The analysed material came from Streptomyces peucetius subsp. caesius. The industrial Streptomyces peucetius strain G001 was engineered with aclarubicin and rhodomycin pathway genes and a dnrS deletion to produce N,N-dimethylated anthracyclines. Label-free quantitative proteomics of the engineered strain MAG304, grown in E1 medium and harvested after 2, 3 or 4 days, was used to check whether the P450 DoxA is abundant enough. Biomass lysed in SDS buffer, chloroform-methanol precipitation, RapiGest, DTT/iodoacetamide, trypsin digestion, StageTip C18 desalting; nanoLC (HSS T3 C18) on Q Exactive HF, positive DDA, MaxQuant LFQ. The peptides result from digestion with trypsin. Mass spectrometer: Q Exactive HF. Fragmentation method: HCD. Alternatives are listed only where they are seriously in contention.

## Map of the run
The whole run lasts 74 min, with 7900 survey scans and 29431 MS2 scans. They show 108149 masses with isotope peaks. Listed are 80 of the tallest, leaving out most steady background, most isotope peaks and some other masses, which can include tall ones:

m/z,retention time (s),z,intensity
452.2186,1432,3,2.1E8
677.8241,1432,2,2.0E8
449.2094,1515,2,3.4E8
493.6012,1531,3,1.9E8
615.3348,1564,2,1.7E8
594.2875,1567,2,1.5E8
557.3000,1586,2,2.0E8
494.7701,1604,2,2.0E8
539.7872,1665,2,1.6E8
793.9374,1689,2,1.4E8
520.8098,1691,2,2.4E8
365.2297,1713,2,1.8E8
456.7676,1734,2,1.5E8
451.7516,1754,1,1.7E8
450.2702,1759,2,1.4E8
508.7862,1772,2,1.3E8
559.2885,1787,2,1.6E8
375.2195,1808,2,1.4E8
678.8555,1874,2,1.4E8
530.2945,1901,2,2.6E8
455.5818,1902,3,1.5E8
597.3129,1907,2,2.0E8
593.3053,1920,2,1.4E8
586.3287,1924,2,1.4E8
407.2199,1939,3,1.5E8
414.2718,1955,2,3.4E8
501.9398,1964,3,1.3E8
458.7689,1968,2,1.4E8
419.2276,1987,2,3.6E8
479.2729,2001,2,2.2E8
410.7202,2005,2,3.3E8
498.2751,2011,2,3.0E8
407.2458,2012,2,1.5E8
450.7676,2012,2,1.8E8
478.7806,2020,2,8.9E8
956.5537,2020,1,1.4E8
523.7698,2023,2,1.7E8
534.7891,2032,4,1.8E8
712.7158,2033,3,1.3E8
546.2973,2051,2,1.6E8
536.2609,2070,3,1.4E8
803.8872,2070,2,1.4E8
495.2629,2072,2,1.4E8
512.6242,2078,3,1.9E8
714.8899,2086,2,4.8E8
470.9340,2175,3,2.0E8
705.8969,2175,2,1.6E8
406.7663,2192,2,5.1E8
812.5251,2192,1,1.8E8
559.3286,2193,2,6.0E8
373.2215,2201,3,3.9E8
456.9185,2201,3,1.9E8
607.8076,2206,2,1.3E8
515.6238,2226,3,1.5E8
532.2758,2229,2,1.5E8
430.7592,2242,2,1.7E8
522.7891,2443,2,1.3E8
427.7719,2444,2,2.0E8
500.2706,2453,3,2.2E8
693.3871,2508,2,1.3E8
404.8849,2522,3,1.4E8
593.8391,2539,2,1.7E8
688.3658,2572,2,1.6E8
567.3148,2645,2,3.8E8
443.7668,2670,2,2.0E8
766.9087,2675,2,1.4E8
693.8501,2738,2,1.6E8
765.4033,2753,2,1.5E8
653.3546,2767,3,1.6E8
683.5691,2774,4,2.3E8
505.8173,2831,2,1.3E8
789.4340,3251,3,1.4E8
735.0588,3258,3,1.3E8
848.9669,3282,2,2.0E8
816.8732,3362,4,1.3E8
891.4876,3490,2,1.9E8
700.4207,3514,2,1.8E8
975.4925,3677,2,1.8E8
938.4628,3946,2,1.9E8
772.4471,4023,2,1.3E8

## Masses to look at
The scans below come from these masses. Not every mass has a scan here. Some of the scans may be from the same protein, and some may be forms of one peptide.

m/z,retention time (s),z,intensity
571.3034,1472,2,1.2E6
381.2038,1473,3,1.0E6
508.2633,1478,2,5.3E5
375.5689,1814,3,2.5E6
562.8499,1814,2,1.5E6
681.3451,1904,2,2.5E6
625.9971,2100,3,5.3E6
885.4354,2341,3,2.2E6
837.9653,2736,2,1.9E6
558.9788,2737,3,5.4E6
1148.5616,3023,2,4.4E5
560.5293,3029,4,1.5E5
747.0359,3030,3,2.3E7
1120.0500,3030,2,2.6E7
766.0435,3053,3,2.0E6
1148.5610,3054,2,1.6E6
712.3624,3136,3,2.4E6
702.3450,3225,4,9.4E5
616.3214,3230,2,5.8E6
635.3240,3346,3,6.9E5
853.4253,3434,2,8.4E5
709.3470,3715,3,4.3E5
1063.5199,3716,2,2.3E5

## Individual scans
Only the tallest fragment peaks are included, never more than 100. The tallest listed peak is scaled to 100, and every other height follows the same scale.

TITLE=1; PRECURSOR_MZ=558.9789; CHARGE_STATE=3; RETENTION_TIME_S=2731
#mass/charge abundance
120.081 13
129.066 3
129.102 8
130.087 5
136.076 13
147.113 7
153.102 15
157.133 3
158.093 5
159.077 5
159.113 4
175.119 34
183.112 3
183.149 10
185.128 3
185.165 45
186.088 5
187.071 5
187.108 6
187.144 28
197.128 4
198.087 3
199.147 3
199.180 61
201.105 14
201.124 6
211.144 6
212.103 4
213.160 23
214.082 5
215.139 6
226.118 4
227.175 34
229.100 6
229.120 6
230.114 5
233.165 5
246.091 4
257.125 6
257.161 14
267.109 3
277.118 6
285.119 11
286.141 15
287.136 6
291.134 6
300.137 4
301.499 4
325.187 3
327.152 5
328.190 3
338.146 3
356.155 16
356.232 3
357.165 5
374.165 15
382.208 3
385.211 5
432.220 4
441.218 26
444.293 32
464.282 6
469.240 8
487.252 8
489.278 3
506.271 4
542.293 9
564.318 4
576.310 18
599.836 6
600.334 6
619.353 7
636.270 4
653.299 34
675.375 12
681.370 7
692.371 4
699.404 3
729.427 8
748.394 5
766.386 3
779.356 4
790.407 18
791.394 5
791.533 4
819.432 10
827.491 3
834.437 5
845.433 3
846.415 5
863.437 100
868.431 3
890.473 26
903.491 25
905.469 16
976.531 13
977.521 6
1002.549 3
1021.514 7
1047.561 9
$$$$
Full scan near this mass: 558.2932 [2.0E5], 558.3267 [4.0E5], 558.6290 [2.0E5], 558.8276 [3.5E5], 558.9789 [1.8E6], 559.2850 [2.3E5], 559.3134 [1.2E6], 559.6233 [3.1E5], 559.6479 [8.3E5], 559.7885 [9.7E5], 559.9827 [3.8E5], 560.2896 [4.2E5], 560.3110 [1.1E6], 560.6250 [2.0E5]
Top hit: LLVSGSAALPLPDHER
Estimated confidence: high
Protein: Acyl-CoA synthetase (OGH68_10980, A0ABY6I4R0)
Peaks accounted for:
mz,ion
175.119,y1
441.218,y3
653.299,y5
327.152,y5^2
766.386,y6
863.437,y7
432.220,y7^2
976.531,y8
1047.561,y9
227.175,b2
699.404,b8
158.093,y1-NH3
287.136,y2-NH3
636.270,y5-NH3
845.433,y7-H2O
846.415,y7-NH3
199.180,a2
212.103,internal SAA-H2O
230.114,internal SAA

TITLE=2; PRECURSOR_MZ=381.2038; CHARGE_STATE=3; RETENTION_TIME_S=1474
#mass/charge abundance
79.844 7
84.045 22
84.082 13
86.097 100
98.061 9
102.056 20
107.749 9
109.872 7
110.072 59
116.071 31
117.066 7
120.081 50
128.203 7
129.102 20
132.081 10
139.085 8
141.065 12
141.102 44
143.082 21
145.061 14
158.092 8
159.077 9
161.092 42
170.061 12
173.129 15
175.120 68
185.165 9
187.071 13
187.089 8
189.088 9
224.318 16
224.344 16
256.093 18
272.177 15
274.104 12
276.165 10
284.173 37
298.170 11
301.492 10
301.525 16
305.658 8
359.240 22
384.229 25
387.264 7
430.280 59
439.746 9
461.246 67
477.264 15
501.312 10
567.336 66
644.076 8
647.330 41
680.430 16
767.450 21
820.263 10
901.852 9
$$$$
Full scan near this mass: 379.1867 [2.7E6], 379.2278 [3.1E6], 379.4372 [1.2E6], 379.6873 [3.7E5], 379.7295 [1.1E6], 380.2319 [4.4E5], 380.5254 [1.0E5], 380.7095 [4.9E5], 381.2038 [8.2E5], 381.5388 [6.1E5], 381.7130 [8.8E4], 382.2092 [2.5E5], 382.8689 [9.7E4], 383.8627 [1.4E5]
Top hit: TSGESLHAALR
Estimated confidence: high
Peaks accounted for:
mz,ion
175.120,y1
359.240,y3
430.280,y4
567.336,y5
284.173,y5^2
680.430,y6
767.450,y7
384.229,y7^2
477.264,y9^2
189.088,b2
158.092,y1-NH3
439.746,y8-H2O^2
161.092,a2
117.066,internal SG-CO
143.082,internal AA
145.061,internal SG
159.077,internal GE-CO
187.071,internal GE
256.093,internal SGE-H2O
274.104,internal SGE
84.045,imm(E-H2O)
86.097,imm(L/I)
102.056,imm(E)
110.072,imm(H)

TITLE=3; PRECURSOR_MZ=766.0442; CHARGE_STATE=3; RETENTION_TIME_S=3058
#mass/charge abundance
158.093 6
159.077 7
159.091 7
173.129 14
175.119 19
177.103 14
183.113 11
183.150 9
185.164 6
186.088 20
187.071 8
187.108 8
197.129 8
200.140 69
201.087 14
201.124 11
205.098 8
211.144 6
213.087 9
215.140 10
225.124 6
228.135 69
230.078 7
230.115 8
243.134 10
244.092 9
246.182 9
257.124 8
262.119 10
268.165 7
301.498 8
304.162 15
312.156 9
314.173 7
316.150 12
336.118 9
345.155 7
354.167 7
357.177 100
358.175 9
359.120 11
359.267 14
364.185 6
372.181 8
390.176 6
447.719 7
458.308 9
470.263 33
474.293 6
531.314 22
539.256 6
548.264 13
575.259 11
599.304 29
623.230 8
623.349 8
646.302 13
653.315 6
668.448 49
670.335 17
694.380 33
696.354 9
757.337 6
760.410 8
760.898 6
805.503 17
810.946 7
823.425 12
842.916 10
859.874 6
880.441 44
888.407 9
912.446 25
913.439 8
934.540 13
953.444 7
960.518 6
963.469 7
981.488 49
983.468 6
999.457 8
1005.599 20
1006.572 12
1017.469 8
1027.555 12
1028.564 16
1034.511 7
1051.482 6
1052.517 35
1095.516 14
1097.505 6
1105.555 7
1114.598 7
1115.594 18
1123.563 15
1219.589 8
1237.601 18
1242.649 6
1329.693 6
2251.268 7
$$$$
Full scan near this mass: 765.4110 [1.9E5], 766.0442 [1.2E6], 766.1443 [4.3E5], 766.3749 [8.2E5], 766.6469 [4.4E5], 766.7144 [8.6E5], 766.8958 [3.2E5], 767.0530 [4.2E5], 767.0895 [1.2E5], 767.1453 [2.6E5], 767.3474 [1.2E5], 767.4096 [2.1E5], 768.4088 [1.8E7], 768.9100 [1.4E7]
Top hit: (cam)-VAELEAGQGFNAATGEYGDLVK
Estimated confidence: medium
Peaks accounted for:
mz,ion
246.182,y2
359.267,y3
474.293,y4
531.314,y5
694.380,y6
823.425,y7
880.441,y8
981.488,y9
1052.517,y10
1123.563,y11
1237.601,y12
228.135,b2
357.177,b3
470.263,b4
599.304,b5
670.335,b6
912.446,b9
963.469,y9-H2O
1034.511,y10-H2O
1105.555,y11-H2O
1219.589,y12-H2O
200.140,a2
158.093,internal GQ-CO
159.077,internal TG
177.103,internal GF-CO
186.088,internal GQ
187.071,internal GE
201.087,internal AE
205.098,internal GF
215.140,internal EL-CO
225.124,internal EL-H2O
230.115,internal ATG
243.134,internal EL
257.124,internal AGQ
262.119,internal FN
314.173,internal AEL
336.118,internal YGD
358.175,internal NAAT
390.176,internal GQGF

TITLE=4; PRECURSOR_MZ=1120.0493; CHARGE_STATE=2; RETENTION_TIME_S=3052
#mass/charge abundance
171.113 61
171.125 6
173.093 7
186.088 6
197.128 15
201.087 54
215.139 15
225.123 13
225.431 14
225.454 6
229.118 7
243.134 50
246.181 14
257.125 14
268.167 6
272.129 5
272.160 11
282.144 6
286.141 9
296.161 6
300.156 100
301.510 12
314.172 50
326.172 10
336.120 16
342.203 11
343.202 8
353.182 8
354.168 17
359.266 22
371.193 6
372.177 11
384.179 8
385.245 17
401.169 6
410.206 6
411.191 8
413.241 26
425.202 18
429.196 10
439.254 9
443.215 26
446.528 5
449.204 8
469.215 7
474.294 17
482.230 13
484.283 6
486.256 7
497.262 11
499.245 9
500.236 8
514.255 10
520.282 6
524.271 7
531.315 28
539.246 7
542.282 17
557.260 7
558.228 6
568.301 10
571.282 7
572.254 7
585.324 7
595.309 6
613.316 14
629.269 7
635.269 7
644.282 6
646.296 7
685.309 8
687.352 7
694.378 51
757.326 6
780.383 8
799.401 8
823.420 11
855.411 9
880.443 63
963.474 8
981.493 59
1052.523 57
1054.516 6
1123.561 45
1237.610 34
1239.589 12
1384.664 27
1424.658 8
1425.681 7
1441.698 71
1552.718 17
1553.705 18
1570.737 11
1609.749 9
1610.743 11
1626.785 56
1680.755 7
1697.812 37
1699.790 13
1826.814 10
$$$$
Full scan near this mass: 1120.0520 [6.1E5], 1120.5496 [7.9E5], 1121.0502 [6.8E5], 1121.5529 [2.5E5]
Top hit: VAELEAGQGFNAATGEYGDLVK
Estimated confidence: high
Peaks accounted for:
mz,ion
246.181,y2
359.266,y3
474.294,y4
531.315,y5
694.378,y6
823.420,y7
880.443,y8
981.493,y9
1052.523,y10
1123.561,y11
1237.610,y12
1384.664,y13
1441.698,y14
1626.785,y16
1697.812,y17
171.113,b2
300.156,b3
413.241,b4
542.282,b5
613.316,b6
855.411,b9
963.474,y9-H2O
1424.658,y14-NH3
1552.718,y15-NH3
1609.749,y16-NH3
282.144,b3-H2O
524.271,b5-H2O
595.309,b6-H2O
780.383,b8-H2O
272.160,a3
385.245,a4
585.324,a6
173.093,internal AT
186.088,internal GQ
201.087,internal AE
215.139,internal EL-CO
225.123,internal EL-H2O
229.118,internal DL
243.134,internal EL
257.125,internal AGQ
286.141,internal GDL
296.161,internal AEL-H2O
314.172,internal AEL
336.120,internal YGD
354.168,internal ELE-H2O
371.193,internal LEAG
372.177,internal ELE
443.215,internal AELE
449.204,internal YGDL
1610.743,y16-NH3+i

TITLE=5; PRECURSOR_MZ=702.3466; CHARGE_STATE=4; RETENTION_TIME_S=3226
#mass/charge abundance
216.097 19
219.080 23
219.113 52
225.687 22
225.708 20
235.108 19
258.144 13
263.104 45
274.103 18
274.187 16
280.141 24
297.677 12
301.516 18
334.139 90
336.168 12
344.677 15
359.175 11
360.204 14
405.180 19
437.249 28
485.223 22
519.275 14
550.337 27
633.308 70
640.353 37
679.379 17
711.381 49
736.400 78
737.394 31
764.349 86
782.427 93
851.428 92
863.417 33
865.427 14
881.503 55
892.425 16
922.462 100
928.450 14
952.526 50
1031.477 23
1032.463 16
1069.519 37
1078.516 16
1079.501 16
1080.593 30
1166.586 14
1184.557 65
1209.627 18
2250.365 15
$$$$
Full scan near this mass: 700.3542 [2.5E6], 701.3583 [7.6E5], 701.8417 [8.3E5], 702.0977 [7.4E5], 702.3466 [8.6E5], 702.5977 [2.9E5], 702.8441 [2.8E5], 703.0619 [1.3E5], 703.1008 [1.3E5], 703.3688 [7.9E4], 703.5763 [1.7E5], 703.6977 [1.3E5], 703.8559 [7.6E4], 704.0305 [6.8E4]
Top hit: AAHPAANMVSAGMSADLEQAVAAGATHVR at M+2
Estimated confidence: high
Protein: Pyridoxal phosphate homeostasis protein (OGH68_09075, A0ABY6I3R0)
Peaks accounted for:
mz,ion
274.187,y2
640.353,y6
711.381,y7
782.427,y8
881.503,y9
952.526,y10
1080.593,y11
1209.627,y12
892.425,y18^2
280.141,b3
519.275,b6
633.308,b7
764.349,b8
863.417,b9
1078.516,b12
216.097,internal SAG
258.144,internal VSA
274.103,internal SAD

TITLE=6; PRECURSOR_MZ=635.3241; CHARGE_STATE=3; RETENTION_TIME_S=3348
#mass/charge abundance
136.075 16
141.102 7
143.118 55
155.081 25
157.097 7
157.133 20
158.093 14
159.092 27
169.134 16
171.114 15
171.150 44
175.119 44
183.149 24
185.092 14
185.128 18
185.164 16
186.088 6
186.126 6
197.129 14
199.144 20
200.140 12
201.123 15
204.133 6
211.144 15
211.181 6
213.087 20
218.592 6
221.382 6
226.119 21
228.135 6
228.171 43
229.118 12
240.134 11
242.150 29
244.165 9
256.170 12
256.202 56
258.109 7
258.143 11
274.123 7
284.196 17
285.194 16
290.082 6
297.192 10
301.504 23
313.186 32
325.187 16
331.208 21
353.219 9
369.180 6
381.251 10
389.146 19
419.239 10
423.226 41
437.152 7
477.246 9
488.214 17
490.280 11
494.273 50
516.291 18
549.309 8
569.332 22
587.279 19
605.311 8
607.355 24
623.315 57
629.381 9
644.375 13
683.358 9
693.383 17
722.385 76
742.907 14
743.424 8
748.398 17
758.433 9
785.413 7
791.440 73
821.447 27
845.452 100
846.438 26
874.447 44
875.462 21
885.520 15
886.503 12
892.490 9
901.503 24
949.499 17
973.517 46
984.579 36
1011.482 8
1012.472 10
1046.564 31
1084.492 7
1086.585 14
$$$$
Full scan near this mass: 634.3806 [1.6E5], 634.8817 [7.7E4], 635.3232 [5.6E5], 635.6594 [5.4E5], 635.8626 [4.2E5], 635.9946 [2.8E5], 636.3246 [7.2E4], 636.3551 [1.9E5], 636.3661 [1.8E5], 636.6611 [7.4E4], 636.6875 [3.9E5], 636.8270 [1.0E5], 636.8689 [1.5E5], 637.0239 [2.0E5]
Top hit: no reliable match

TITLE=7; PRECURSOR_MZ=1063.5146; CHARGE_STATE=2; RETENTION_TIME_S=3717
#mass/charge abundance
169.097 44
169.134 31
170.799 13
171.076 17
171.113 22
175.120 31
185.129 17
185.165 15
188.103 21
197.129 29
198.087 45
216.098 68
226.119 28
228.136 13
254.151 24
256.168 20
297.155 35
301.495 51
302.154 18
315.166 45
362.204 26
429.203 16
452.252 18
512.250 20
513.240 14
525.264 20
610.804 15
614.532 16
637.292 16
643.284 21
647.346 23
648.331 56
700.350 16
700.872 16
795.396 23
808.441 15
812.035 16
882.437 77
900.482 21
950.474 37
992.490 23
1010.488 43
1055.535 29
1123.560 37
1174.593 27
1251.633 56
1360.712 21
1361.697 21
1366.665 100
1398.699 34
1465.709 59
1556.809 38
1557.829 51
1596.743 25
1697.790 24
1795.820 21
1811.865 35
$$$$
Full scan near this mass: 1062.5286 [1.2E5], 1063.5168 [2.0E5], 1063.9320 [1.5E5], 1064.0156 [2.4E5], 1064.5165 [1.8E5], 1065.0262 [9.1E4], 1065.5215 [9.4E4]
Top hit: NTVNTMVDQLQSFGSEVTR
Estimated confidence: high
Peaks accounted for:
mz,ion
175.120,y1
648.331,y6
795.396,y7
882.437,y8
1010.488,y9
1123.560,y10
1251.633,y11
1366.665,y12
1465.709,y13
1596.743,y14
1697.790,y15
1811.865,y16
216.098,b2
315.166,b3
429.203,b4
992.490,y9-H2O
198.087,b2-H2O
297.155,b3-H2O
512.250,b5-H2O
513.240,b5-NH3
643.284,b6-H2O
188.103,a2

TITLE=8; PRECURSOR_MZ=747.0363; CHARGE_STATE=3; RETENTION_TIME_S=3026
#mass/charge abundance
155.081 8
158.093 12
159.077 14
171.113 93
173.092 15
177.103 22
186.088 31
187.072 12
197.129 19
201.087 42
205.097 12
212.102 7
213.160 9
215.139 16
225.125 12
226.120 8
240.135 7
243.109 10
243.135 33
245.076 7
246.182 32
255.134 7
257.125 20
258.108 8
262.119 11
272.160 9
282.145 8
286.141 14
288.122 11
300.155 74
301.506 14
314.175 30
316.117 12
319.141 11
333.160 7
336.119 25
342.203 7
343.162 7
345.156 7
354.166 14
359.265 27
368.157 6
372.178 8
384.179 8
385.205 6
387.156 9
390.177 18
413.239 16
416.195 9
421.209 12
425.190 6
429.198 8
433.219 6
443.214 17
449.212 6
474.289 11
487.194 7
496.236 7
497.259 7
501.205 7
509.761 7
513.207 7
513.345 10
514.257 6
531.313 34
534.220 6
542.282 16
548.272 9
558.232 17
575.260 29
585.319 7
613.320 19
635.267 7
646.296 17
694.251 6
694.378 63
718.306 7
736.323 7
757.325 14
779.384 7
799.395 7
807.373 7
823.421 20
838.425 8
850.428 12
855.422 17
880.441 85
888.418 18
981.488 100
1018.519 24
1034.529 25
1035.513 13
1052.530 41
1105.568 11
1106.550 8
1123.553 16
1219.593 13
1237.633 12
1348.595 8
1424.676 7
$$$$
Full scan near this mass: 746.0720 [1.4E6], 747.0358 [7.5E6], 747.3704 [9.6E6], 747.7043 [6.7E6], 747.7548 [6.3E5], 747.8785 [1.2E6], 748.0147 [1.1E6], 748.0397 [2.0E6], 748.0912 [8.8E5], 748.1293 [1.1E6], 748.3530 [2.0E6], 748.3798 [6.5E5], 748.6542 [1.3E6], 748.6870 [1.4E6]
Same neutral mass as scan 4, at another charge and at about the same time. Recurring here: that scan's y4, y5, y6, y7, y8, y9, y10 and y11.
Top hit: VAELEAGQGFNAATGEYGDLVK
Estimated confidence: high
Peaks accounted for:
mz,ion
246.182,y2
359.265,y3
474.289,y4
531.313,y5
694.378,y6
823.421,y7
880.441,y8
981.488,y9
1052.530,y10
1123.553,y11
171.113,b2
300.155,b3
413.239,b4
542.282,b5
613.320,b6
855.422,b9
1219.593,y12-H2O
1424.676,y14-NH3
282.145,b3-H2O
272.160,a3
155.081,internal AT-H2O
158.093,internal GQ-CO
159.077,internal TG
173.092,internal AT
177.103,internal GF-CO
186.088,internal GQ
187.072,internal GE
201.087,internal AE
205.097,internal GF
213.160,internal LV
215.139,internal EL-CO
225.125,internal EL-H2O
243.109,internal GQG
243.135,internal EL
257.125,internal AGQ
258.108,internal EAG
262.119,internal FN
286.141,internal GDL
288.122,internal TGE
319.141,internal GFN
336.119,internal YGD
354.166,internal ELE-H2O
372.178,internal ELE
390.177,internal GQGF
443.214,internal AELE

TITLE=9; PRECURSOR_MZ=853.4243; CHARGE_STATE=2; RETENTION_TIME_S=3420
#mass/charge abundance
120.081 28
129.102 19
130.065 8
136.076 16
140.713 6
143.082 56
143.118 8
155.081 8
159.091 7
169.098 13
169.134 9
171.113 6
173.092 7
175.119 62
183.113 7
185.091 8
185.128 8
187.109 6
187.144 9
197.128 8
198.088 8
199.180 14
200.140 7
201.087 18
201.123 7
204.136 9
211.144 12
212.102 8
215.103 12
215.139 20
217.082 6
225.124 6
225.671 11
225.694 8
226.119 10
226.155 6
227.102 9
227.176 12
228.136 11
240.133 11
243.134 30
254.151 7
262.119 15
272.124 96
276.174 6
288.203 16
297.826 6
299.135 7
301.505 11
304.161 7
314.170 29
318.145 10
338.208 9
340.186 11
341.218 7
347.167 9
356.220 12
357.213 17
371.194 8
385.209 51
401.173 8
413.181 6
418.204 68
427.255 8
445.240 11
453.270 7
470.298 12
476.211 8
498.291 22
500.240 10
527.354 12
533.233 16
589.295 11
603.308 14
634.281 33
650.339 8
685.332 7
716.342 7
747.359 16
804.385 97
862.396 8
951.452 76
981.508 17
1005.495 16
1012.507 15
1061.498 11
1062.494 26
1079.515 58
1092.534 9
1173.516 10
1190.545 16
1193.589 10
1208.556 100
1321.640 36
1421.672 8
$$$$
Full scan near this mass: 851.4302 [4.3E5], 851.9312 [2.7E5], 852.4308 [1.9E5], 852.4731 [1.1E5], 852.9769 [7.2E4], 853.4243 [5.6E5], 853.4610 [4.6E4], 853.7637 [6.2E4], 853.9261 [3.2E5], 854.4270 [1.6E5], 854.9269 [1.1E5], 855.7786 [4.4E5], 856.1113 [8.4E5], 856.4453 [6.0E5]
Top hit: AAELLEQFGLTDAGDR
Estimated confidence: high
Peaks accounted for:
mz,ion
175.119,y1
347.167,y3
418.204,y4
533.233,y5
634.281,y6
747.359,y7
804.385,y8
951.452,y9
1079.515,y10
1208.556,y11
1321.640,y12
143.082,b2
272.124,b3
385.209,b4
498.291,b5
401.173,y4-NH3
1061.498,y10-H2O
1062.494,y10-NH3
1190.545,y11-H2O
357.213,a4
470.298,a5
143.118,internal GL-CO
171.113,internal GL
173.092,internal AE-CO
187.144,internal LT-CO
197.128,internal LT-H2O
199.180,internal LL-CO
201.087,internal AE
215.139,internal LT
217.082,internal TD
225.124,internal EL-H2O
227.176,internal LL
243.134,internal EL
314.170,internal AEL
338.208,internal ELL-H2O
356.220,internal ELL
371.194,internal LEQ
427.255,internal AELL
120.081,imm(F)

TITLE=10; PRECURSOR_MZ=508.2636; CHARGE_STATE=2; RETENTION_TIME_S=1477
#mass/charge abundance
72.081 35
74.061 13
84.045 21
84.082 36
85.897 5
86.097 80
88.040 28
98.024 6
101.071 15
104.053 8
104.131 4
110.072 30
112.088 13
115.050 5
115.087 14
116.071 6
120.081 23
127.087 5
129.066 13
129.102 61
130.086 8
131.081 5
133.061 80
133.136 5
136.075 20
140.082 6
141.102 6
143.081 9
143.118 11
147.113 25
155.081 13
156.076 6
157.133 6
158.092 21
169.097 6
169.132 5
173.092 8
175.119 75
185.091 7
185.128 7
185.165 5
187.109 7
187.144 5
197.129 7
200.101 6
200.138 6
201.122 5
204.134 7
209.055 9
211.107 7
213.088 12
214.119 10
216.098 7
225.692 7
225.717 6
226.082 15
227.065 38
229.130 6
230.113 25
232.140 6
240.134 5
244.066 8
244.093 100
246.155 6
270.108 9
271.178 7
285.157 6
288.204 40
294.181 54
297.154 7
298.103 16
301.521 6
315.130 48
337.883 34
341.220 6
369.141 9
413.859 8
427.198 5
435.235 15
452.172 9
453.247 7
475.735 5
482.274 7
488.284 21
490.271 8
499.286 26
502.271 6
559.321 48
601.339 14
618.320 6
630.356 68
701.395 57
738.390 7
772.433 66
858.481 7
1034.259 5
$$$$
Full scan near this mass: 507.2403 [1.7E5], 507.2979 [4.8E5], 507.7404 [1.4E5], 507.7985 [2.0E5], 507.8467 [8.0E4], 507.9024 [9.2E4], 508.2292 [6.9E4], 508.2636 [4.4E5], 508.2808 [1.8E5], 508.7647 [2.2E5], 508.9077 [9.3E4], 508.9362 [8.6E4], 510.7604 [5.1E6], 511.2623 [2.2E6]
Top hit: DQAAAAAELR
Estimated confidence: high
Peaks accounted for:
mz,ion
175.119,y1
288.204,y2
488.284,y4
559.321,y5
630.356,y6
701.395,y7
772.433,y8
244.093,b2
315.130,b3
158.092,y1-NH3
271.178,y2-NH3
226.082,b2-H2O
227.065,b2-NH3
298.103,b3-NH3
369.141,b4-NH3
88.040,a1
216.098,a2
115.087,internal AA-CO
143.081,internal AA
214.119,internal AAA
285.157,internal AAAA
84.045,imm(E-H2O)
86.097,imm(L/I)
101.071,imm(Q)
112.088,imm(R-NH3)

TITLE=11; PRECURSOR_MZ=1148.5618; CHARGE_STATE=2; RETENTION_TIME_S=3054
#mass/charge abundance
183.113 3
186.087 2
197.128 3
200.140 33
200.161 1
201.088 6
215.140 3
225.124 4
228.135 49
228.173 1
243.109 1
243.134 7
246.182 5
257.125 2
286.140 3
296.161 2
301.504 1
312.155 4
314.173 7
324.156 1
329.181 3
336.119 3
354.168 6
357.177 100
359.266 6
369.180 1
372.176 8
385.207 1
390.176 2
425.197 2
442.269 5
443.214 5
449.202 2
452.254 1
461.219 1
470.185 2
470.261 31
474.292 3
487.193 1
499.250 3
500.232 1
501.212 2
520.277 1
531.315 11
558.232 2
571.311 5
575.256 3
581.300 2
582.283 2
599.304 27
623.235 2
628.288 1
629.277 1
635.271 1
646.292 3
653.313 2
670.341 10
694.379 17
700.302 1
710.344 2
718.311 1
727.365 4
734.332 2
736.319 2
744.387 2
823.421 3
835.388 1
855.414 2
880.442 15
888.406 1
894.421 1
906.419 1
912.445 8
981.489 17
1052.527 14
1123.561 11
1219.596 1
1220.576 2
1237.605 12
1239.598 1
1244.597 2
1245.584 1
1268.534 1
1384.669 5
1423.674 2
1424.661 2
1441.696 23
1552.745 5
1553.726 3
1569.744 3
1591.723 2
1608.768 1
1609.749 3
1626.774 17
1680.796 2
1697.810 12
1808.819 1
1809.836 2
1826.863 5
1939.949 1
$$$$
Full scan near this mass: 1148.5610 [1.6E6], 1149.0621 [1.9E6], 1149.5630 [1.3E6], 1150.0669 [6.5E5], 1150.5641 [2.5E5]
Against scan 8, the neutral mass is about 57.02 Da heavier. Recurring here: that scan's y4, y5, y6, y7, y8, y9, y10 and y11. Moved by the same mass: scan 8's b2 to 228.135, b3 to 357.177, b4 to 470.261, b5 to 599.304, b6 to 670.341.
Top hit: (cam)-VAELEAGQGFNAATGEYGDLVK
Estimated confidence: medium
Peaks accounted for:
mz,ion
246.182,y2
359.266,y3
474.292,y4
531.315,y5
694.379,y6
823.421,y7
880.442,y8
981.489,y9
1052.527,y10
1123.561,y11
1237.605,y12
1384.669,y13
1441.696,y14
1569.744,y15
1626.774,y16
1697.810,y17
1826.863,y18
1939.949,y19
228.135,b2
357.177,b3
470.261,b4
599.304,b5
670.341,b6
727.365,b7
855.414,b8
912.445,b9
1244.597,b12
228.173,y2-H2O
1219.596,y12-H2O
1220.576,y12-NH3
1423.674,y14-H2O
1424.661,y14-NH3
1552.745,y15-NH3
1608.768,y16-H2O
1609.749,y16-NH3
1680.796,y17-NH3
1809.836,y18-NH3
452.254,b4-H2O
581.300,b5-H2O
200.140,a2
329.181,a3
442.269,a4
571.311,a5
186.087,internal GQ
201.088,internal AE
215.140,internal EL-CO
225.124,internal EL-H2O
243.109,internal GQG
243.134,internal EL
257.125,internal AGQ
286.140,internal GDL
296.161,internal AEL-H2O
314.173,internal AEL
336.119,internal YGD
354.168,internal ELE-H2O
372.176,internal ELE
385.207,internal GDLV
390.176,internal GQGF
443.214,internal AELE
449.202,internal YGDL

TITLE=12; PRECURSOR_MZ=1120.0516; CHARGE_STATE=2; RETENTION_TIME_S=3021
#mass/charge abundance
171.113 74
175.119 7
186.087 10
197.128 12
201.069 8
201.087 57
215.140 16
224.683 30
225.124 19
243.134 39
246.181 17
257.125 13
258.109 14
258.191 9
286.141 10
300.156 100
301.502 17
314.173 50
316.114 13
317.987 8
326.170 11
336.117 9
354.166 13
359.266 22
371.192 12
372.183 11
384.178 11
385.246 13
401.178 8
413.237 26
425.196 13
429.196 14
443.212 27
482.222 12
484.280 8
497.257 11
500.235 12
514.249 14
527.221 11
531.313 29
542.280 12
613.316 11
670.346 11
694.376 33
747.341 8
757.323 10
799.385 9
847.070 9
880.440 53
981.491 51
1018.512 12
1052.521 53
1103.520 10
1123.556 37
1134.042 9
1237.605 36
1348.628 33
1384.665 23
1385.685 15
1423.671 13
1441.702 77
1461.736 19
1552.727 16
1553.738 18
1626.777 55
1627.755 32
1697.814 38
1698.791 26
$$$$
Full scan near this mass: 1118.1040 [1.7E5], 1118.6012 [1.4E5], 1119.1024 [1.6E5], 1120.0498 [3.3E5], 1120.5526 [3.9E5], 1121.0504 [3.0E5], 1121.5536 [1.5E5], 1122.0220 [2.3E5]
Same neutral mass as scan 8, in a different charge state and at about the same time. Recurring here: scan 8's y2, y3, y5, y6, y8, y9, y10 and y11.
Top hit: VAELEAGQGFNAATGEYGDLVK
Estimated confidence: high
Peaks accounted for:
mz,ion
246.181,y2
359.266,y3
531.313,y5
694.376,y6
880.440,y8
981.491,y9
1052.521,y10
1123.556,y11
1237.605,y12
1384.665,y13
1441.702,y14
1626.777,y16
1697.814,y17
171.113,b2
300.156,b3
413.237,b4
542.280,b5
613.316,b6
670.346,b7
1423.671,y14-H2O
1552.727,y15-NH3
385.246,a4
186.087,internal GQ
201.087,internal AE
215.140,internal EL-CO
225.124,internal EL-H2O
243.134,internal EL
257.125,internal AGQ
258.109,internal EAG
286.141,internal GDL
314.173,internal AEL
336.117,internal YGD
371.192,internal LEAG
443.212,internal AELE
1553.738,y15-NH3+i

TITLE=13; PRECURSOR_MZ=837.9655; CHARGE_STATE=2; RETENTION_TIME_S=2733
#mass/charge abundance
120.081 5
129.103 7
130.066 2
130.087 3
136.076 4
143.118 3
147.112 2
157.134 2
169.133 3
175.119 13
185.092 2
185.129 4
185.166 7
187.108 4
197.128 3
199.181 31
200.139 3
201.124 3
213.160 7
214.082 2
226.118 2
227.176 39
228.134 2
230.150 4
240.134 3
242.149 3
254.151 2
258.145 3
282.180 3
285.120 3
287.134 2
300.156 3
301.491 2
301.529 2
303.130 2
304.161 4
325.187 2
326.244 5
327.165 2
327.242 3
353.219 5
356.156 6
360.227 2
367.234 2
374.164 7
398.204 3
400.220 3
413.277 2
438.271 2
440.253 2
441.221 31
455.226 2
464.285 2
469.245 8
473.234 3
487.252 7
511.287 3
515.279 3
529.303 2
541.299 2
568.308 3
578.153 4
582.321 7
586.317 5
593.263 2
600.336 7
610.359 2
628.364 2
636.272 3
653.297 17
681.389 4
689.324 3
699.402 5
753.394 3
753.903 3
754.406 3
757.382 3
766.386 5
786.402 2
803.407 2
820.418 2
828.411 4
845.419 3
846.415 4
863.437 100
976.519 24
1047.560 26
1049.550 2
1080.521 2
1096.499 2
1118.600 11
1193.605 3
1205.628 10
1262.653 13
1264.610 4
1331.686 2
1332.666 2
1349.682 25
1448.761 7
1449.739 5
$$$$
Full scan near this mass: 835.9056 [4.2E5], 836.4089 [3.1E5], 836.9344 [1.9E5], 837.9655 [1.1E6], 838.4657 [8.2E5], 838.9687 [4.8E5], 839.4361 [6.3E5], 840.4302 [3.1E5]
The same neutral mass as scan 1, at another charge and at about the same time. Shared peaks include that scan's b8, y1, y3, y5, y6, y7, y8 and y9.
Top hit: LLVSGSAALPLPDHER
Estimated confidence: high
Protein: Acyl-CoA synthetase (OGH68_10980, A0ABY6I4R0)
Peaks accounted for:
mz,ion
175.119,y1
304.161,y2
441.221,y3
653.297,y5
766.386,y6
863.437,y7
976.519,y8
1047.560,y9
1118.600,y10
1205.628,y11
1262.653,y12
1349.682,y13
1448.761,y14
227.176,b2
326.244,b3
413.277,b4
628.364,b7
699.402,b8
287.134,y2-NH3
636.272,y5-NH3
845.419,y7-H2O
846.415,y7-NH3
515.279,y9-H2O^2
1332.666,y13-NH3
610.359,b7-H2O
681.389,b8-H2O
199.181,a2
157.134,internal AL-CO
185.129,internal AL
185.166,internal LV-CO
187.108,internal VS
213.160,internal LV
282.180,internal ALP
303.130,internal SGSA
353.219,internal AALP
689.324,internal PLPDHE

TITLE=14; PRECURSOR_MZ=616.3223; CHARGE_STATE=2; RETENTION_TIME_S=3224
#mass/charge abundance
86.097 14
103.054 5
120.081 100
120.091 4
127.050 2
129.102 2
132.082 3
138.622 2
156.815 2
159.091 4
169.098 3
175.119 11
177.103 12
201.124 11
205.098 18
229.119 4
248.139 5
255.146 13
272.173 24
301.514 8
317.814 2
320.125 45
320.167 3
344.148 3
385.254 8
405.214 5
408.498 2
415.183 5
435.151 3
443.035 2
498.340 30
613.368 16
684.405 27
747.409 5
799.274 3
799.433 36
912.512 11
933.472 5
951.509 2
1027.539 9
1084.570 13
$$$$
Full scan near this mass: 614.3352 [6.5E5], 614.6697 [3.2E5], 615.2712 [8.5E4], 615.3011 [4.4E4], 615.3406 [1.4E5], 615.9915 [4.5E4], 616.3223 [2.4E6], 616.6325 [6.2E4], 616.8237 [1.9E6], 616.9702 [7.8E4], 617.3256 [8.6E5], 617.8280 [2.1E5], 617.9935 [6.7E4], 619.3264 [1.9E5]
Top hit: FGDLDADLLPR
Estimated confidence: high
Peaks accounted for:
mz,ion
175.119,y1
272.173,y2
385.254,y3
498.340,y4
613.368,y5
684.405,y6
799.433,y7
912.512,y8
1027.539,y9
1084.570,y10
205.098,b2
320.125,b3
255.146,y2-NH3
177.103,a2
201.124,internal DL-CO
229.119,internal DL
344.148,internal DLD
415.183,internal DLDA
86.097,imm(L/I)
120.081,imm(F)

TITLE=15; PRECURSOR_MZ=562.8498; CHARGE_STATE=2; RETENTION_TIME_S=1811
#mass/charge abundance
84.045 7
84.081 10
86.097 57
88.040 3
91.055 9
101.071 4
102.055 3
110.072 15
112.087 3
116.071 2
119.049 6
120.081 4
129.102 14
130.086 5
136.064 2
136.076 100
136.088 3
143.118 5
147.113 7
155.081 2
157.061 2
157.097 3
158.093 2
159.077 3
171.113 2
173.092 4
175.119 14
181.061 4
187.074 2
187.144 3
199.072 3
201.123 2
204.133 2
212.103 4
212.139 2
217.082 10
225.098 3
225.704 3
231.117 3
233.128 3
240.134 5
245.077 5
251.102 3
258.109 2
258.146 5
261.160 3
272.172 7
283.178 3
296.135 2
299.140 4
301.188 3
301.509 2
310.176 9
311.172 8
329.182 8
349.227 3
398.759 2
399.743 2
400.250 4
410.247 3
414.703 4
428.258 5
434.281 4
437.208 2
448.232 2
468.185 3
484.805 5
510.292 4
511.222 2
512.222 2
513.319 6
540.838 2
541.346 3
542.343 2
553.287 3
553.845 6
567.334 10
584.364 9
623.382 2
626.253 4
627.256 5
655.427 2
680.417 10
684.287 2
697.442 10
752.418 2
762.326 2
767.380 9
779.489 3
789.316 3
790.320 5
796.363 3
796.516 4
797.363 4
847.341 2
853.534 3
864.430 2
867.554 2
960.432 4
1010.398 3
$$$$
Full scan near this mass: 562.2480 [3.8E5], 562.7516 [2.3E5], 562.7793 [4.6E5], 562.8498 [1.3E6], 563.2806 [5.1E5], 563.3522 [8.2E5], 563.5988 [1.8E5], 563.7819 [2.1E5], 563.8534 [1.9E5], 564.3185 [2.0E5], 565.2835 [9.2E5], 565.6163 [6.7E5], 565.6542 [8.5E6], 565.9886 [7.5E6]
Top hit: VGTAVLGVRPR
Estimated confidence: high
Protein: Pyridoxal phosphate homeostasis protein (OGH68_09075, A0ABY6I3R0)
Peaks accounted for:
mz,ion
175.119,y1
272.172,y2
584.364,y5
697.442,y6
349.227,y6^2
796.516,y7
398.759,y7^2
867.554,y8
434.281,y8^2
484.805,y9^2
513.319,y10^2
157.097,b2
258.146,b3
329.182,b4
853.534,b9
158.093,y1-NH3
567.334,y5-NH3
680.417,y6-NH3
779.489,y7-NH3
240.134,b3-H2O
311.172,b4-H2O
129.102,a2
301.188,a4
553.845,precursor-H2O^2
86.097,imm(L/I)
112.087,imm(R-NH3)

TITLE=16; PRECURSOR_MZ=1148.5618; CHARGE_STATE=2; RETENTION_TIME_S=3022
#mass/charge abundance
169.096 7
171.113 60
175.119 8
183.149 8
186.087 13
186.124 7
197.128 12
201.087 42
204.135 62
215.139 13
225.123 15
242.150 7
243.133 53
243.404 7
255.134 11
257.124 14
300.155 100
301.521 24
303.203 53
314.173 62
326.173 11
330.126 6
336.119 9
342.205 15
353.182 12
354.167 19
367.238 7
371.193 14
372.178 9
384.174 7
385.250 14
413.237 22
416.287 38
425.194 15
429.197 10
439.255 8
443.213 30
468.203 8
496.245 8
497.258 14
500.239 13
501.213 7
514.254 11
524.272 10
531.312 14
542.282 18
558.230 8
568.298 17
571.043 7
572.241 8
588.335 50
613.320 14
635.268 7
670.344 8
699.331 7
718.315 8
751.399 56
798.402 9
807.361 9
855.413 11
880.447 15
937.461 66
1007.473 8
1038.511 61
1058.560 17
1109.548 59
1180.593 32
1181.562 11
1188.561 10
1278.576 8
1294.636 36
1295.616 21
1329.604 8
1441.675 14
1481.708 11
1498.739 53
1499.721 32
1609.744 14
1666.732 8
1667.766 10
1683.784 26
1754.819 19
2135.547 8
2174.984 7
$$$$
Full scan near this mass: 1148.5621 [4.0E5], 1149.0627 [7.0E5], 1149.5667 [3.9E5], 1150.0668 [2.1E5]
Top hit: not identified

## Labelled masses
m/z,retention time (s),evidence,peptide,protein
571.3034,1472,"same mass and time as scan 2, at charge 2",TSGESLHAALR,-
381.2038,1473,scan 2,TSGESLHAALR,-
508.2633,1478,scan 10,DQAAAAAELR,-
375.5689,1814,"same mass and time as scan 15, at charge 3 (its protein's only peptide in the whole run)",VGTAVLGVRPR,Pyridoxal phosphate homeostasis protein (A0ABY6I3R0) (rests on one peptide)
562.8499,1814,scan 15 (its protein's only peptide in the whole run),VGTAVLGVRPR,Pyridoxal phosphate homeostasis protein (A0ABY6I3R0) (rests on one peptide)
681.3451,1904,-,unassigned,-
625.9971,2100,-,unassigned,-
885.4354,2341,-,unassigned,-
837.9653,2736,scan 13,LLVSGSAALPLPDHER,Acyl-CoA synthetase (A0ABY6I4R0)
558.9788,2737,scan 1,LLVSGSAALPLPDHER,Acyl-CoA synthetase (A0ABY6I4R0)
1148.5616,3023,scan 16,unassigned,-
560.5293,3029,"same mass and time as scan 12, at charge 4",VAELEAGQGFNAATGEYGDLVK,-
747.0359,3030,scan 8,VAELEAGQGFNAATGEYGDLVK,-
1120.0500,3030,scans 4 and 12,VAELEAGQGFNAATGEYGDLVK,-
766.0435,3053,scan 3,(cam)-VAELEAGQGFNAATGEYGDLVK (uncertain),-
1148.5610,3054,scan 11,(cam)-VAELEAGQGFNAATGEYGDLVK (uncertain),-
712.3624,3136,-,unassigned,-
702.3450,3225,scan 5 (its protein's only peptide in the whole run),AAHPAANMVSAGMSADLEQAVAAGATHVR at M+2,Pyridoxal phosphate homeostasis protein (A0ABY6I3R0) (rests on one peptide)
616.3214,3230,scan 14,FGDLDADLLPR,-
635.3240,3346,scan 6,unassigned,-
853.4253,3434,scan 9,AAELLEQFGLTDAGDR,-
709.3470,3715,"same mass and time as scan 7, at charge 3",NTVNTMVDQLQSFGSEVTR,-
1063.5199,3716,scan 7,NTVNTMVDQLQSFGSEVTR,-

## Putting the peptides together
- Scans 5 and 15: 2 peptides of Pyridoxal phosphate homeostasis protein (OGH68_09075, A0ABY6I3R0). These scans cover residues 198-237 of its 239 residues.